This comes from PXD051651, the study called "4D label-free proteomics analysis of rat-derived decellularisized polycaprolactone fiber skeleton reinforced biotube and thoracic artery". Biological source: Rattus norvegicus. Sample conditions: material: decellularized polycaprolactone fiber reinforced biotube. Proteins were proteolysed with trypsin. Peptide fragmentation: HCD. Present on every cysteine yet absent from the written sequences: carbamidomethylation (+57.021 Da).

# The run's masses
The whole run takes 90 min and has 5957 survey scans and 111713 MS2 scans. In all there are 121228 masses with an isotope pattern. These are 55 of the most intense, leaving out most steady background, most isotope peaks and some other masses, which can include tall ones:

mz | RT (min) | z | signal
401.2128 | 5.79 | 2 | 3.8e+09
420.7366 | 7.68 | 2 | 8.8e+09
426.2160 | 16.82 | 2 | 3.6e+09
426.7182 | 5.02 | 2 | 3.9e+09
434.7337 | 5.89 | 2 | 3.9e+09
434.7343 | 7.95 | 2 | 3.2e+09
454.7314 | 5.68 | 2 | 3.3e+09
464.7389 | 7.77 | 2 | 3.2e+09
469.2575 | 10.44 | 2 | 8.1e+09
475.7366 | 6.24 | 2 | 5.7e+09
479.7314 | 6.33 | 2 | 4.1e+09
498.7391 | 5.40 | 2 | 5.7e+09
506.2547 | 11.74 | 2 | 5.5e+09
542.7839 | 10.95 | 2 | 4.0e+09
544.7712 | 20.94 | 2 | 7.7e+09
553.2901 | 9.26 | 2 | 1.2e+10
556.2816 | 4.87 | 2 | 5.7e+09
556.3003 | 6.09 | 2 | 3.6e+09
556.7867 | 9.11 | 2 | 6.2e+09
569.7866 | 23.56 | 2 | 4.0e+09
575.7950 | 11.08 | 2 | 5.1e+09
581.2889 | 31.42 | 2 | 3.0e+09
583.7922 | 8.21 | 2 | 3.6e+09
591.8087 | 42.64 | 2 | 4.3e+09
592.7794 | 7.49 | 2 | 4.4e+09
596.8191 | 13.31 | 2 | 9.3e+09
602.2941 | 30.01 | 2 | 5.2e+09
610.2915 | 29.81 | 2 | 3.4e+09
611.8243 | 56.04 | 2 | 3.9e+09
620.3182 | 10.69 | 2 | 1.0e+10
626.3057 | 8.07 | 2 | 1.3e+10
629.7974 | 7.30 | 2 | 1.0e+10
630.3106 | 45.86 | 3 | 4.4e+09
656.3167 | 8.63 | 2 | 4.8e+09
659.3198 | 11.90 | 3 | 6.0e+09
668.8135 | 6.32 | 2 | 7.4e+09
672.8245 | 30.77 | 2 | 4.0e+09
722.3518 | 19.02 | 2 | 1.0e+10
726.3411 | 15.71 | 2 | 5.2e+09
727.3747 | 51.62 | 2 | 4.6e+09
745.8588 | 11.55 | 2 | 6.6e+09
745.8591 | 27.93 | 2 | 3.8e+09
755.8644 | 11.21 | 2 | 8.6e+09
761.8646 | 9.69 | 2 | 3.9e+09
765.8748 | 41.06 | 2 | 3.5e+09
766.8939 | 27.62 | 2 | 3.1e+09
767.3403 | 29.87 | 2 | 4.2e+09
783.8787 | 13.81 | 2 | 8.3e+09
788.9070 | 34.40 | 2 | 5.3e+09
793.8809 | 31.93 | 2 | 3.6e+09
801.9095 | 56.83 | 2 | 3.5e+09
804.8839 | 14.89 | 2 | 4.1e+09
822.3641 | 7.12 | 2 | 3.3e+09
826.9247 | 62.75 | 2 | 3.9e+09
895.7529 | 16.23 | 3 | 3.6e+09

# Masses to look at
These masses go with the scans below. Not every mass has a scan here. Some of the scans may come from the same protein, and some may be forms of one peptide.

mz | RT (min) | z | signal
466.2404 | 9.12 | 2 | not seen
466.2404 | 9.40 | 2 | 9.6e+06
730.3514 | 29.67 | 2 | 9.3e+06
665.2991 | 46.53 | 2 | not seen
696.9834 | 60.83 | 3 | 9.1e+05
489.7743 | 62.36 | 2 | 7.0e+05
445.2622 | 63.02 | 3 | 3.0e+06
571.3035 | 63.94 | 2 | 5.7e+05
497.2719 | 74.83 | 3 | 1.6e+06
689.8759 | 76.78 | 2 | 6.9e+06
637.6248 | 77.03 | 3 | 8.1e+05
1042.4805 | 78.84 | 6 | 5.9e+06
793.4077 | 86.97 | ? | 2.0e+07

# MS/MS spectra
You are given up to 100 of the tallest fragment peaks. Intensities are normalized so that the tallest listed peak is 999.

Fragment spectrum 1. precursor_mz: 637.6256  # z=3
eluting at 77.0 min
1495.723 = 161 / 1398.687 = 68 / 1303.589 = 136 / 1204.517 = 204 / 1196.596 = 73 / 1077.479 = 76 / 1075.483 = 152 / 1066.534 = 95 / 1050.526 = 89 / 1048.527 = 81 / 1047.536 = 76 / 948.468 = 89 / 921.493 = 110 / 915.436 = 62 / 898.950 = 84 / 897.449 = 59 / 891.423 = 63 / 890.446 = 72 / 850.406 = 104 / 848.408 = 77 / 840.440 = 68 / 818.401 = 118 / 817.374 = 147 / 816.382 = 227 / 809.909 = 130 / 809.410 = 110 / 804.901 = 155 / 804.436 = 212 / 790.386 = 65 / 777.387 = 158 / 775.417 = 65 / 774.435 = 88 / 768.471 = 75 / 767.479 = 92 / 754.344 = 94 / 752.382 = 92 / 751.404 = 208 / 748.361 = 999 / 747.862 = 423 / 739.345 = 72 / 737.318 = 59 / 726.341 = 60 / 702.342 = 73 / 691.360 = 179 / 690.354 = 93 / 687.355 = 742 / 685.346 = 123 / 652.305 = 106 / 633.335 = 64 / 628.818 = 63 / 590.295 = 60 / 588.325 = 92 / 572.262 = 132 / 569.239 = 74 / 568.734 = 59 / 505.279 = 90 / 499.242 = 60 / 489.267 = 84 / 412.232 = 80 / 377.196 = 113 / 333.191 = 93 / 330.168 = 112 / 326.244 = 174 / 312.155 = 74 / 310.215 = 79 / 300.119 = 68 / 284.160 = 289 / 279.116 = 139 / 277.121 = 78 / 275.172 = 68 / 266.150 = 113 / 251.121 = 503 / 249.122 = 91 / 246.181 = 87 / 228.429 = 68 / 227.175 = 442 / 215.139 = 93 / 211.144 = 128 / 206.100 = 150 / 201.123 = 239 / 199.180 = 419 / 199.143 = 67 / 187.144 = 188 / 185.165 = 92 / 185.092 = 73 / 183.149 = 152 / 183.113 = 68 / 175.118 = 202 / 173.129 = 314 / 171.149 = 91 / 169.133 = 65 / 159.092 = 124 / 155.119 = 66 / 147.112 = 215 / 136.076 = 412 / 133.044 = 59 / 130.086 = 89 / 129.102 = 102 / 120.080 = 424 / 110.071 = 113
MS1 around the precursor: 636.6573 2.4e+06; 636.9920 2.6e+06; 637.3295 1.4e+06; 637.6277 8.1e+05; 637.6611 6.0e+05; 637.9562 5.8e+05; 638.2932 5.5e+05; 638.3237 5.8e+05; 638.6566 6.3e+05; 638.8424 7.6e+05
Peak identities: 110.071 [immonium H] | 120.080 [immonium F] | 129.102 [y1-H2O] | 130.086 [y1-NH3] | 133.044 [immonium C(cam)] | 147.112 [y1] | 201.123 [y2-NH3] | 251.121 [a2] | 275.172 [y3] | 279.116 [b2] | 312.155 [int. ETV-H2O] | 330.168 [int. ETV] | 412.232 [y4] | 572.262 [y5] | 652.305 [y11++] | 685.346 [y6] | 816.382 [y7] | 1075.483 [y9] | 1077.479 [b9-H2O] | 1204.517 [y10] | 1303.589 [y11]
Candidate: MFETVVECVMLCHGAK
Chance of being right: 99%
Source protein: Long-chain-fatty-acid--CoA ligase 1 (Acsl1, P18163)

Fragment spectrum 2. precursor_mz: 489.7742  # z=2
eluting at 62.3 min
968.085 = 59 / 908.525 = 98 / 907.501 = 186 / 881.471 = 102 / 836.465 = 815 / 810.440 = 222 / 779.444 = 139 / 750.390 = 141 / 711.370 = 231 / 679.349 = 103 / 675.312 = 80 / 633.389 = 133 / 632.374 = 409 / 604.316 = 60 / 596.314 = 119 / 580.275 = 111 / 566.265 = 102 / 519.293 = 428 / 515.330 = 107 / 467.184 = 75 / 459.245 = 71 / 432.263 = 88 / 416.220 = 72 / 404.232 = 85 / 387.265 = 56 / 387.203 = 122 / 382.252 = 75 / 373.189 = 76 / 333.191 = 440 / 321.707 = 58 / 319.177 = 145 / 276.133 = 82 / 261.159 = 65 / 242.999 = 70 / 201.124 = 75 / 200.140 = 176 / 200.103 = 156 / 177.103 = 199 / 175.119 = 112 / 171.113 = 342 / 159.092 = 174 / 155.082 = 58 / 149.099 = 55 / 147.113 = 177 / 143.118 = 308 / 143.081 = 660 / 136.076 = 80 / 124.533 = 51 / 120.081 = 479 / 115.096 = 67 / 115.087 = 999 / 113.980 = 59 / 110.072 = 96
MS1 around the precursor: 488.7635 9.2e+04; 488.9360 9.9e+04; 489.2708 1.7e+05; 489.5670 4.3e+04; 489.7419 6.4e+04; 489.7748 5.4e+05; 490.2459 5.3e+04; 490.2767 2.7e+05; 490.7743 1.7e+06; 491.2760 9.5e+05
Peak identities: 115.087 [a2] | 120.081 [immonium F] | 143.081 [b2] | 147.113 [y1] | 159.092 [immonium W] | 200.103 [b3] | 201.124 [int. IS] | 261.159 [int. FI] | 276.133 [int. AGF] | 333.191 [y2] | 373.189 [int. SVW] | 432.263 [y3] | 519.293 [y4] | 632.374 [y5] | 779.444 [y6] | 836.465 [y7] | 907.501 [y8]
Candidate: AAGFISVWK
Chance of being right: 99%
Source protein: Solute carrier family 2, facilitated glucose transporter member 5 (Slc2a5, P43427)

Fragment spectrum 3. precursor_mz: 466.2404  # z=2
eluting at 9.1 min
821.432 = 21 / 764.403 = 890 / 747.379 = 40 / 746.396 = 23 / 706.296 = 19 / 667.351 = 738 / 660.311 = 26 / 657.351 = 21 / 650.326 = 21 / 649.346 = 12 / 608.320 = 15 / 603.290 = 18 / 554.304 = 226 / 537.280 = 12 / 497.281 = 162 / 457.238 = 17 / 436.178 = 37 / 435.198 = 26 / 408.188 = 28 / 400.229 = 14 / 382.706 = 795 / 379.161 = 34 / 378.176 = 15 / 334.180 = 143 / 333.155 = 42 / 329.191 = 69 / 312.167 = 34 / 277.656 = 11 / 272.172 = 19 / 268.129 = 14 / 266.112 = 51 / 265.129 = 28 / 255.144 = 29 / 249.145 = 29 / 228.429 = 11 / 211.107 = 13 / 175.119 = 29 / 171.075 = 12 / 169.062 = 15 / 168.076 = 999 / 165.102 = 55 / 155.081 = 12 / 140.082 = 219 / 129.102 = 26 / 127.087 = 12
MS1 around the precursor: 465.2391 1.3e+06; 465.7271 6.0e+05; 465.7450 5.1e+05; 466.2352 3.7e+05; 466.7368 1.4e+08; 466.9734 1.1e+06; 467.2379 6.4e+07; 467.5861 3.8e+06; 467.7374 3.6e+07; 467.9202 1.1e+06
Peak identities: 175.119 [y1] | 249.145 [y4++] | 255.144 [y2-NH3] | 272.172 [y2] | 400.229 [y3] | 435.198 [b4] | 457.238 [precursor-H2O++] | 497.281 [y4] | 660.311 [b6]
Candidate: HPEAPQPR
Chance of being right: 90%
Source protein: ADAMTS-like protein 4 (Adamtsl4, Q4FZU4)

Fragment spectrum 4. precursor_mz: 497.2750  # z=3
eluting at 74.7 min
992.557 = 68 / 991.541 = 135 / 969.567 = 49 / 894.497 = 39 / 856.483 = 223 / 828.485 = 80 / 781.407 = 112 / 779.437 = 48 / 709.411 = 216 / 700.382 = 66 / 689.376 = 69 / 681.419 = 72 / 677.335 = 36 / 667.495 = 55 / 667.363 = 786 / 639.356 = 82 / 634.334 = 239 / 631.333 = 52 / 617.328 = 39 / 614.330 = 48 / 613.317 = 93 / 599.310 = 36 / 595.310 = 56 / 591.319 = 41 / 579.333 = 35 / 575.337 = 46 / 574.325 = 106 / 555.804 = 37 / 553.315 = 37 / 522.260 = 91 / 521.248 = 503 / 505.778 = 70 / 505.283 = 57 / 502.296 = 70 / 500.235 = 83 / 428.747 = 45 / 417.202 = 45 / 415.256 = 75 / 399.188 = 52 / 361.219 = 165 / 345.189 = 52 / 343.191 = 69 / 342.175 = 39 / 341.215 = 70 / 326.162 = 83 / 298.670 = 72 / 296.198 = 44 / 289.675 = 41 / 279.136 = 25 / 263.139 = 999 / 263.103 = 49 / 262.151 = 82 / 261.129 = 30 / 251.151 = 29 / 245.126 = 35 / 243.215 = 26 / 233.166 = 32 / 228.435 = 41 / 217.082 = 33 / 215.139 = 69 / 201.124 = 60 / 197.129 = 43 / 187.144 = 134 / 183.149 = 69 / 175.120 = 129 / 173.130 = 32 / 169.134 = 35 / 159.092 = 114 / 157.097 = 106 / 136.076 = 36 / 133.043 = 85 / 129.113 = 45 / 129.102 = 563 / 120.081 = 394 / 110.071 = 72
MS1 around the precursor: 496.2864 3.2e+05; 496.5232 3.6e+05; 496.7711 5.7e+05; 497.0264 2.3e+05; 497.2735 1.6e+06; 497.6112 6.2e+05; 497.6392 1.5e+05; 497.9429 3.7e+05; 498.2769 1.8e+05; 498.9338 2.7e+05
Peak identities: 120.081 [immonium F] | 129.102 [a2] | 129.113 [immonium R] | 133.043 [immonium C(cam)] | 157.097 [b2] | 159.092 [immonium W] | 175.120 [y1] | 245.126 [y2-NH3] | 261.129 [y4++] | 262.151 [y2] | 298.670 [b5++] | 343.191 [int. WR] | 361.219 [y3] | 428.747 [b7++] | 521.248 [y4] | 574.325 [y9++] | 631.333 [int. PIFLC] | 634.334 [y5] | 667.363 [y10++] | 681.419 [a6] | 709.411 [b6] | 781.407 [y6] | 828.485 [a7] | 856.483 [b7] | 894.497 [y7] | 969.567 [b8] | 991.541 [y8]
Candidate: GVWRPIFLCVSR
Chance of being right: 99%
Source protein: ADAMTS-like protein 4 (Adamtsl4, Q4FZU4)

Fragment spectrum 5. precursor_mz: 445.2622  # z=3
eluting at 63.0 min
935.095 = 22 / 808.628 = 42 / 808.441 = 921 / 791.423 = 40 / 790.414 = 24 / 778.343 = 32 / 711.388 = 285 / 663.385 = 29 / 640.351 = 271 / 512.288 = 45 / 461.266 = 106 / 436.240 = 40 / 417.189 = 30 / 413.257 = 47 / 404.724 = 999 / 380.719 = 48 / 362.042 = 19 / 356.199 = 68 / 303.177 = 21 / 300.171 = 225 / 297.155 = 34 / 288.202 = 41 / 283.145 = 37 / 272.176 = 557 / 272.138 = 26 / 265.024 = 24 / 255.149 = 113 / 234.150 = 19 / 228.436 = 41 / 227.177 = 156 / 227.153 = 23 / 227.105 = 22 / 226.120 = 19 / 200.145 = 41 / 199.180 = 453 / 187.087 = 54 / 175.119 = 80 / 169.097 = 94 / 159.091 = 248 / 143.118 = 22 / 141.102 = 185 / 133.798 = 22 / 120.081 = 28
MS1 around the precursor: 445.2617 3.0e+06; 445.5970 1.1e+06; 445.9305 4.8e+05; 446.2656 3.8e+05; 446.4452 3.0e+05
Peak identities: 141.102 [int. PA-CO] | 159.091 [immonium W] | 169.097 [int. PA] | 175.119 [y1] | 199.180 [a2] | 226.120 [int. PAG] | 227.177 [b2] | 272.176 [int. LW-CO] | 288.202 [y2] | 297.155 [int. PAGA] | 300.171 [int. LW] | 356.199 [y7++] | 404.724 [y8++] | 413.257 [b3] | 461.266 [y9++] | 512.288 [y4] | 640.351 [y6] | 711.388 [y7] | 791.423 [y8-NH3] | 808.441 [y8]
Candidate: ILWIPAGASHLR
Chance of being right: 99%
Source protein: ADAMTS-like protein 4 (Adamtsl4, Q4FZU4)

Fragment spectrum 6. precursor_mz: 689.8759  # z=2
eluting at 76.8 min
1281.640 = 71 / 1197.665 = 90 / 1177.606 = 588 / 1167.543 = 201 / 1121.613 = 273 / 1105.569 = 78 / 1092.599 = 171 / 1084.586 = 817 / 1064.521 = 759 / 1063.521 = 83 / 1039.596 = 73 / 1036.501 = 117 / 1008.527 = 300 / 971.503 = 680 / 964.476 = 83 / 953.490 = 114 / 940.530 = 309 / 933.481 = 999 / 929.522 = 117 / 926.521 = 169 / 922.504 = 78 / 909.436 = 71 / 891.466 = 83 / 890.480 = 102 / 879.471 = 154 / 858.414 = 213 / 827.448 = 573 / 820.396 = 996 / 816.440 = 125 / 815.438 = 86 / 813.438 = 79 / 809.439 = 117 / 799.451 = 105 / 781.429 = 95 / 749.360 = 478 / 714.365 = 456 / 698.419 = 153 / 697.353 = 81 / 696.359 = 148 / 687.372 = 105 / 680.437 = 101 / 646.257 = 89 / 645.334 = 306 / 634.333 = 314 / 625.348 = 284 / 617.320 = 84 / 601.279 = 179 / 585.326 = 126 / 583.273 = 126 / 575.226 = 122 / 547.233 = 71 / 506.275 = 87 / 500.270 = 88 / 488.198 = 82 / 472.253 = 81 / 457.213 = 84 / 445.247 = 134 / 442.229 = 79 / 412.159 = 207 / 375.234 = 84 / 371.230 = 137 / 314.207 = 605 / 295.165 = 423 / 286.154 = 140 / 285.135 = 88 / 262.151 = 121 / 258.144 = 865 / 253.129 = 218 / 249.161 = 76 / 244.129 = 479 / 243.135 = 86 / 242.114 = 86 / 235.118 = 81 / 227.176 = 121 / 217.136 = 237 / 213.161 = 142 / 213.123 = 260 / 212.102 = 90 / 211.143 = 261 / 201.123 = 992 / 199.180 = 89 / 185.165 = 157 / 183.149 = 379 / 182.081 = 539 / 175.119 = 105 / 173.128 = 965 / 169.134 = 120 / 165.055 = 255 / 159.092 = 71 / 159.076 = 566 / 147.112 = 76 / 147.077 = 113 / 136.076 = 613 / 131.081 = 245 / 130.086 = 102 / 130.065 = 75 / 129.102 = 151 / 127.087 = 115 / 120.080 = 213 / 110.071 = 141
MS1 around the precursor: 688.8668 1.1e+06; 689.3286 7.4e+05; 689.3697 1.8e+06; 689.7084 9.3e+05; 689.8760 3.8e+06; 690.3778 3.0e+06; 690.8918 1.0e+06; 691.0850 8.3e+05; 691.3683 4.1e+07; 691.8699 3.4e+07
Peak identities: 131.081 [a2] | 136.076 [immonium Y] | 159.076 [b2] | 182.081 [y1] | 258.144 [b3] | 295.165 [y2] | 371.230 [b4] | 488.198 [int. EDDK] | 500.270 [b5] | 858.414 [b8] | 879.471 [y7] | 953.490 [b9-H2O] | 971.503 [b9] | 1008.527 [y8] | 1084.586 [b10] | 1121.613 [y9] | 1197.665 [b11]
Candidate: SAVLEDDKLLLY
Chance of being right: 99%
Source protein: Long-chain-fatty-acid--CoA ligase 1 (Acsl1, P18163)

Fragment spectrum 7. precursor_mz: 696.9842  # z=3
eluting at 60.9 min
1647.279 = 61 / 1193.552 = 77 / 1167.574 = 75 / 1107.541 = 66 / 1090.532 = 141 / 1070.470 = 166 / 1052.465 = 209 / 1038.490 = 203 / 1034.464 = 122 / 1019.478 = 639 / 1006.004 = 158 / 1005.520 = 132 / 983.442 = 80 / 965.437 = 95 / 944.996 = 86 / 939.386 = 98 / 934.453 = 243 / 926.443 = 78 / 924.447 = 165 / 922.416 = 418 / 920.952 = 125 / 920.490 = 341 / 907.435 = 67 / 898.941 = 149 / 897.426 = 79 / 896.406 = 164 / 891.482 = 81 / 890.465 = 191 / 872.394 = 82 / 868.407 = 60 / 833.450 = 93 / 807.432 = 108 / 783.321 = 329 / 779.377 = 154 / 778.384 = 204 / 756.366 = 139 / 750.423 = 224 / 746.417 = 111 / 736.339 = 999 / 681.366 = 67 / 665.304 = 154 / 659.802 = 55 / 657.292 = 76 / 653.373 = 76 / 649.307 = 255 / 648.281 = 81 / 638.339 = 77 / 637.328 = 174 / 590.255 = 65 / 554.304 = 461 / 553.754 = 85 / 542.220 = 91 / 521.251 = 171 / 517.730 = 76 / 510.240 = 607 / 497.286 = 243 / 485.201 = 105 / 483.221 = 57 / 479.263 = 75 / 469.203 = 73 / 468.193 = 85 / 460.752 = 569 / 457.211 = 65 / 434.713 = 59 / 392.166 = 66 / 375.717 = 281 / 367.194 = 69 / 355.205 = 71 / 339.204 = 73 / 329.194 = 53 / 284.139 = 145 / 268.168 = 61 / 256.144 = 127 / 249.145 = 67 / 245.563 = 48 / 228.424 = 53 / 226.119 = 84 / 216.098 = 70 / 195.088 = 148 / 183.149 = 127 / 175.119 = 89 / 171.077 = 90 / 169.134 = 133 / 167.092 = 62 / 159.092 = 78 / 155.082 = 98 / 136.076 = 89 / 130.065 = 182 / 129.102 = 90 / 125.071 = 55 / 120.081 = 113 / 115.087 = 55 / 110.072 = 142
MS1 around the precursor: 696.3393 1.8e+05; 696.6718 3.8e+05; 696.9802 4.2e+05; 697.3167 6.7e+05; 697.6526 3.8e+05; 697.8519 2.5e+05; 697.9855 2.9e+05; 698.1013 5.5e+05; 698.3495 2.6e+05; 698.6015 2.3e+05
Peak identities: 110.072 [immonium H] | 159.092 [immonium W] | 175.119 [y1] | 392.166 [b6++] | 483.221 [b8-H2O++] | 510.240 [y8++] | 521.251 [y4] | 553.754 [y9++] | 649.307 [y5] | 736.339 [y6] | 783.321 [b6] | 868.407 [a7] | 896.406 [b7] | 922.416 [y7] | 965.437 [b8-H2O] | 983.442 [b8] | 1019.478 [y8] | 1052.465 [b9-H2O] | 1070.470 [b9]
Candidate: LCGHWEISSPWSQCSVR
Chance of being right: 99%
Source protein: ADAMTS-like protein 4 (Adamtsl4, Q4FZU4)

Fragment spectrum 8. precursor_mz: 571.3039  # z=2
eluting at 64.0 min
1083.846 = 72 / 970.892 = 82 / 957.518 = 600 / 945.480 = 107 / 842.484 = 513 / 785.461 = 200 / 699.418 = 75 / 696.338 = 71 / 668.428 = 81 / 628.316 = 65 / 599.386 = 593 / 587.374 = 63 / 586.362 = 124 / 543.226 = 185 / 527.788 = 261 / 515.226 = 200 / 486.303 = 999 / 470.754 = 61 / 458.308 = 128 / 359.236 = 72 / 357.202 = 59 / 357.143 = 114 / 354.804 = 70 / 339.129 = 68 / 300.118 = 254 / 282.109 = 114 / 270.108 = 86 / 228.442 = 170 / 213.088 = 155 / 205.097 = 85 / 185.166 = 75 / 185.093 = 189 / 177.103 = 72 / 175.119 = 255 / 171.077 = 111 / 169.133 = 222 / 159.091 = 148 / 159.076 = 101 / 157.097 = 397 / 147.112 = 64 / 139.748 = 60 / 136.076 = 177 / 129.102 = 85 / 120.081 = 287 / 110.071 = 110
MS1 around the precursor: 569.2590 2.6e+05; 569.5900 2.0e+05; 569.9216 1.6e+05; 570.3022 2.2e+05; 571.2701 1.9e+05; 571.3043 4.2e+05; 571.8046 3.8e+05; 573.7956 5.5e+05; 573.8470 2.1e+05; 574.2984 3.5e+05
Peak identities: 157.097 [a2] | 159.091 [immonium W] | 175.119 [y1] | 185.093 [b2] | 213.088 [int. PD] | 270.108 [int. PDG] | 282.109 [b3-H2O] | 300.118 [b3] | 339.129 [b4-H2O] | 357.143 [b4] | 470.754 [y8-NH3++] | 486.303 [y4] | 515.226 [a5] | 527.788 [y9++] | 543.226 [b5] | 599.386 [y5] | 785.461 [y6] | 842.484 [y7] | 957.518 [y8]
Candidate: SPDGWLPLTR
Chance of being right: 99%
Source protein: ADAMTS-like protein 4 (Adamtsl4, Q4FZU4)

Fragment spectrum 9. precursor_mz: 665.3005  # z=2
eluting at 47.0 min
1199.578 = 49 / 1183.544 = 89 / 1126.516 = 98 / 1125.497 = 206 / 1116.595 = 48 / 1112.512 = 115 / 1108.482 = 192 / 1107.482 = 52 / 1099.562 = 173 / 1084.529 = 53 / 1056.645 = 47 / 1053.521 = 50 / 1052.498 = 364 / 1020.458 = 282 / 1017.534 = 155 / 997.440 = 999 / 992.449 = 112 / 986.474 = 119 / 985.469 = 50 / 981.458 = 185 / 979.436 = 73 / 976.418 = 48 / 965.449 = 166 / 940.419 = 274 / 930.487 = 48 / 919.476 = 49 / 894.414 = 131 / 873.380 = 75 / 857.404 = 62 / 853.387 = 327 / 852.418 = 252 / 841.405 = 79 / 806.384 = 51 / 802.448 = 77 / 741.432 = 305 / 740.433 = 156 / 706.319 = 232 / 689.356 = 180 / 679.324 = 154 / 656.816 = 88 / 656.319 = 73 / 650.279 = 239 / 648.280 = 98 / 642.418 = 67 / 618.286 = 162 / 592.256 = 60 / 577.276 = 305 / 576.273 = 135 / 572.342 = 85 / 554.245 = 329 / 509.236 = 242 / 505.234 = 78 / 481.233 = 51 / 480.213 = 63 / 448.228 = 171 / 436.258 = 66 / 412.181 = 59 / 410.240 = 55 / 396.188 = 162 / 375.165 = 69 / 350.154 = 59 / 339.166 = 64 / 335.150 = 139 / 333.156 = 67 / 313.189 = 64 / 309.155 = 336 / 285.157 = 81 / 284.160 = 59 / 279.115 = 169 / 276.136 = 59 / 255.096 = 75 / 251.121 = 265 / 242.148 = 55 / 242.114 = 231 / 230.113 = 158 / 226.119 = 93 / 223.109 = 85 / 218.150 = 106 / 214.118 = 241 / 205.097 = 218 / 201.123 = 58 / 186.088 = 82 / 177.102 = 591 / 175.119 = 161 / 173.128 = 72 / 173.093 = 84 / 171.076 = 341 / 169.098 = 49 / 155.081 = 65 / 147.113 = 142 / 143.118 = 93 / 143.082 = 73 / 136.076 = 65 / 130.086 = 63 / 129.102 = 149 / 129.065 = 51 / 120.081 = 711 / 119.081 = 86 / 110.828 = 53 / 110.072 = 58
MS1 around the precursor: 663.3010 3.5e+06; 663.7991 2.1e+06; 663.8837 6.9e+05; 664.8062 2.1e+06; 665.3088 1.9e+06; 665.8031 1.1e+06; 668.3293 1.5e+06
Peak identities: 120.081 [immonium F] | 175.119 [y1] | 177.102 [a2] | 205.097 [b2] | 333.156 [b3] | 335.150 [y2] | 448.228 [y3] | 554.245 [y9-H2O++] | 577.276 [y4] | 706.319 [y5] | 853.387 [y6] | 940.419 [y7] | 979.436 [y8-H2O] | 997.440 [y8] | 1107.482 [y9-H2O] | 1108.482 [y9-NH3] | 1125.497 [y9]
Candidate: GFQGSFEELCR
Chance of being right: 99%
Source protein: Long-chain-fatty-acid--CoA ligase 1 (Acsl1, P18163)

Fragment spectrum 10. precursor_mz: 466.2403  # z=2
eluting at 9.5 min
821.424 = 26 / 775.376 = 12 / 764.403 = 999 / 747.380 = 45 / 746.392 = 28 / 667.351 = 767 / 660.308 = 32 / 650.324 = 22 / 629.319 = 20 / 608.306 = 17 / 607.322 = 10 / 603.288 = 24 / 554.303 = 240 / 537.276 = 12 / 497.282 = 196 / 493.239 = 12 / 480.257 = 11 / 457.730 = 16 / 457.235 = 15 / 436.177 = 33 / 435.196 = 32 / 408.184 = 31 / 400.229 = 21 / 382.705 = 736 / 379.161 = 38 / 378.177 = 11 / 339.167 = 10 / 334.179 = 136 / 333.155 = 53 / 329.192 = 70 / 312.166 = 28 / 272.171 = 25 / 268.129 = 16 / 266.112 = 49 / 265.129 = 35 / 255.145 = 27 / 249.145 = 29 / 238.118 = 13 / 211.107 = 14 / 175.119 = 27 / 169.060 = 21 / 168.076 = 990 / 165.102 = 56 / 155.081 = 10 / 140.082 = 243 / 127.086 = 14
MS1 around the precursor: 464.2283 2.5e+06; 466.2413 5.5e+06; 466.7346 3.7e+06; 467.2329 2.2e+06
The same precursor as scan 3 and at about the same time. Shared peaks include that scan's b4, b6, y1, y2, y3, y4 and y4++.
Peak identities: 175.119 [y1] | 249.145 [y4++] | 255.145 [y2-NH3] | 272.171 [y2] | 400.229 [y3] | 435.196 [b4] | 457.235 [precursor-H2O++] | 457.730 [precursor-NH3++] | 480.257 [y4-NH3] | 497.282 [y4] | 660.308 [b6]
Candidate: HPEAPQPR
Chance of being right: 90%
Source protein: ADAMTS-like protein 4 (Adamtsl4, Q4FZU4)

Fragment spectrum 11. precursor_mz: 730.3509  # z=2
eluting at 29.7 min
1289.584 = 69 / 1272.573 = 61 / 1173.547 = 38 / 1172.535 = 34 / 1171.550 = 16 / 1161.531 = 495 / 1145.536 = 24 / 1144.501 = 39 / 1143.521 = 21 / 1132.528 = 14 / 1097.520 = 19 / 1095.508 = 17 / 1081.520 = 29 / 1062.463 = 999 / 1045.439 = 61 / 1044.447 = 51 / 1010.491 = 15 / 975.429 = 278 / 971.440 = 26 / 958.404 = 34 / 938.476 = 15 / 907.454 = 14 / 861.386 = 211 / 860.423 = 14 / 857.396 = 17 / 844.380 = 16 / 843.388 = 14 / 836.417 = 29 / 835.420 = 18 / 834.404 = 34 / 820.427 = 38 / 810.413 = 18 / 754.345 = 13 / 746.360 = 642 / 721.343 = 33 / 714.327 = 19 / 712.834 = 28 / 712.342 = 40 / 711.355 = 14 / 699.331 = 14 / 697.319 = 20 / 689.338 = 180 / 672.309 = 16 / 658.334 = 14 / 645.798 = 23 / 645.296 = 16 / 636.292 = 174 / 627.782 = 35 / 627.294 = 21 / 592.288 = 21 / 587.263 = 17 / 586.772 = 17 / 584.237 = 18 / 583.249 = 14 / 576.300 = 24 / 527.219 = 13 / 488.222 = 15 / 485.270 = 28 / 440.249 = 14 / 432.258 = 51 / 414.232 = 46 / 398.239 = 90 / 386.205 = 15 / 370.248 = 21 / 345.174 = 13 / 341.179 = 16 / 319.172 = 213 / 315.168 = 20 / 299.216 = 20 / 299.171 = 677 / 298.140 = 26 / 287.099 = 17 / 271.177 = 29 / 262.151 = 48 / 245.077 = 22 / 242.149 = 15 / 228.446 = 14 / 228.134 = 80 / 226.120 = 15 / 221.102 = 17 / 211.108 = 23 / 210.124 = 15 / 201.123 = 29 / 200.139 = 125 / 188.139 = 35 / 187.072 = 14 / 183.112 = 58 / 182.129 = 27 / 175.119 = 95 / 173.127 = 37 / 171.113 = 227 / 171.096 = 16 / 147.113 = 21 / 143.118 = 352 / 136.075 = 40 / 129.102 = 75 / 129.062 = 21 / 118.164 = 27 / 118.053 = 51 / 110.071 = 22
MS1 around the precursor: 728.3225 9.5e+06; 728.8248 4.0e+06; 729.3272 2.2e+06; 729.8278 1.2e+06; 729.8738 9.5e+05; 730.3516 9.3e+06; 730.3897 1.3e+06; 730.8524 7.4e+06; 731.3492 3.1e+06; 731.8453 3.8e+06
Peak identities: 143.118 [a2] | 171.113 [b2] | 175.119 [y1] | 200.139 [int. QV-CO] | 228.134 [int. QV] | 242.149 [int. IQ] | 262.151 [y2] | 271.177 [a3] | 287.099 [int. NDG] | 299.171 [b3] | 315.168 [int. QVS] | 319.172 [y3] | 398.239 [b4] | 432.258 [y4] | 485.270 [b5] | 488.222 [y9++] | 592.288 [y5] | 636.292 [y12-H2O++] | 645.296 [y12++] | 645.798 [y12++ iso1] | 672.309 [y6-NH3] | 689.338 [y6] | 697.319 [b7-NH3] | 721.343 [precursor-H2O++] | 746.360 [y7] | 861.386 [y8] | 958.404 [y9-NH3] | 975.429 [y9] | 1044.447 [y10-H2O] | 1045.439 [y10-NH3] | 1062.463 [y10] | 1143.521 [y11-H2O] | 1144.501 [y11-NH3] | 1161.531 [y11] | 1272.573 [y12-NH3] | 1289.584 [y12]
Candidate: GIQVSNDGPCLGSR
Chance of being right: 99%
Source protein: Long-chain-fatty-acid--CoA ligase 1 (Acsl1, P18163)

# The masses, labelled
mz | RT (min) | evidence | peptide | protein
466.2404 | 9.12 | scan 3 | HPEAPQPR | Adamtsl4
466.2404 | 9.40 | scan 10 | HPEAPQPR | Adamtsl4
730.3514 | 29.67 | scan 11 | GIQVSNDGPCLGSR | Acsl1
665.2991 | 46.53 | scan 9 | GFQGSFEELCR | Acsl1
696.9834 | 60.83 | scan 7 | LCGHWEISSPWSQCSVR | Adamtsl4
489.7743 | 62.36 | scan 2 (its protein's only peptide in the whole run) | AAGFISVWK | Slc2a5 (rests on one peptide)
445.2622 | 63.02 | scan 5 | ILWIPAGASHLR | Adamtsl4
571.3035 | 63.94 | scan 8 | SPDGWLPLTR | Adamtsl4
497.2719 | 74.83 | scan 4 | GVWRPIFLCVSR | Adamtsl4
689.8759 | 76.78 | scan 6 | SAVLEDDKLLLY | Acsl1
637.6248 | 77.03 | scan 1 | MFETVVECVMLCHGAK | Acsl1
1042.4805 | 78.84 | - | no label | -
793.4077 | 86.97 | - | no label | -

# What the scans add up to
- Scans 1, 6, 9 and 11: 4 peptides of Long-chain-fatty-acid--CoA ligase 1 (Acsl1, P18163). These scans cover residues 74-85, 100-113, 326-341 and 617-627 of its 699 residues.
- Scans 3, 4, 5, 7, 8 and 10: 5 peptides of ADAMTS-like protein 4 (Adamtsl4, Q4FZU4). These scans cover residues 85-92, 298-307, 464-475, 641-652 and 740-756 of its 1030 residues.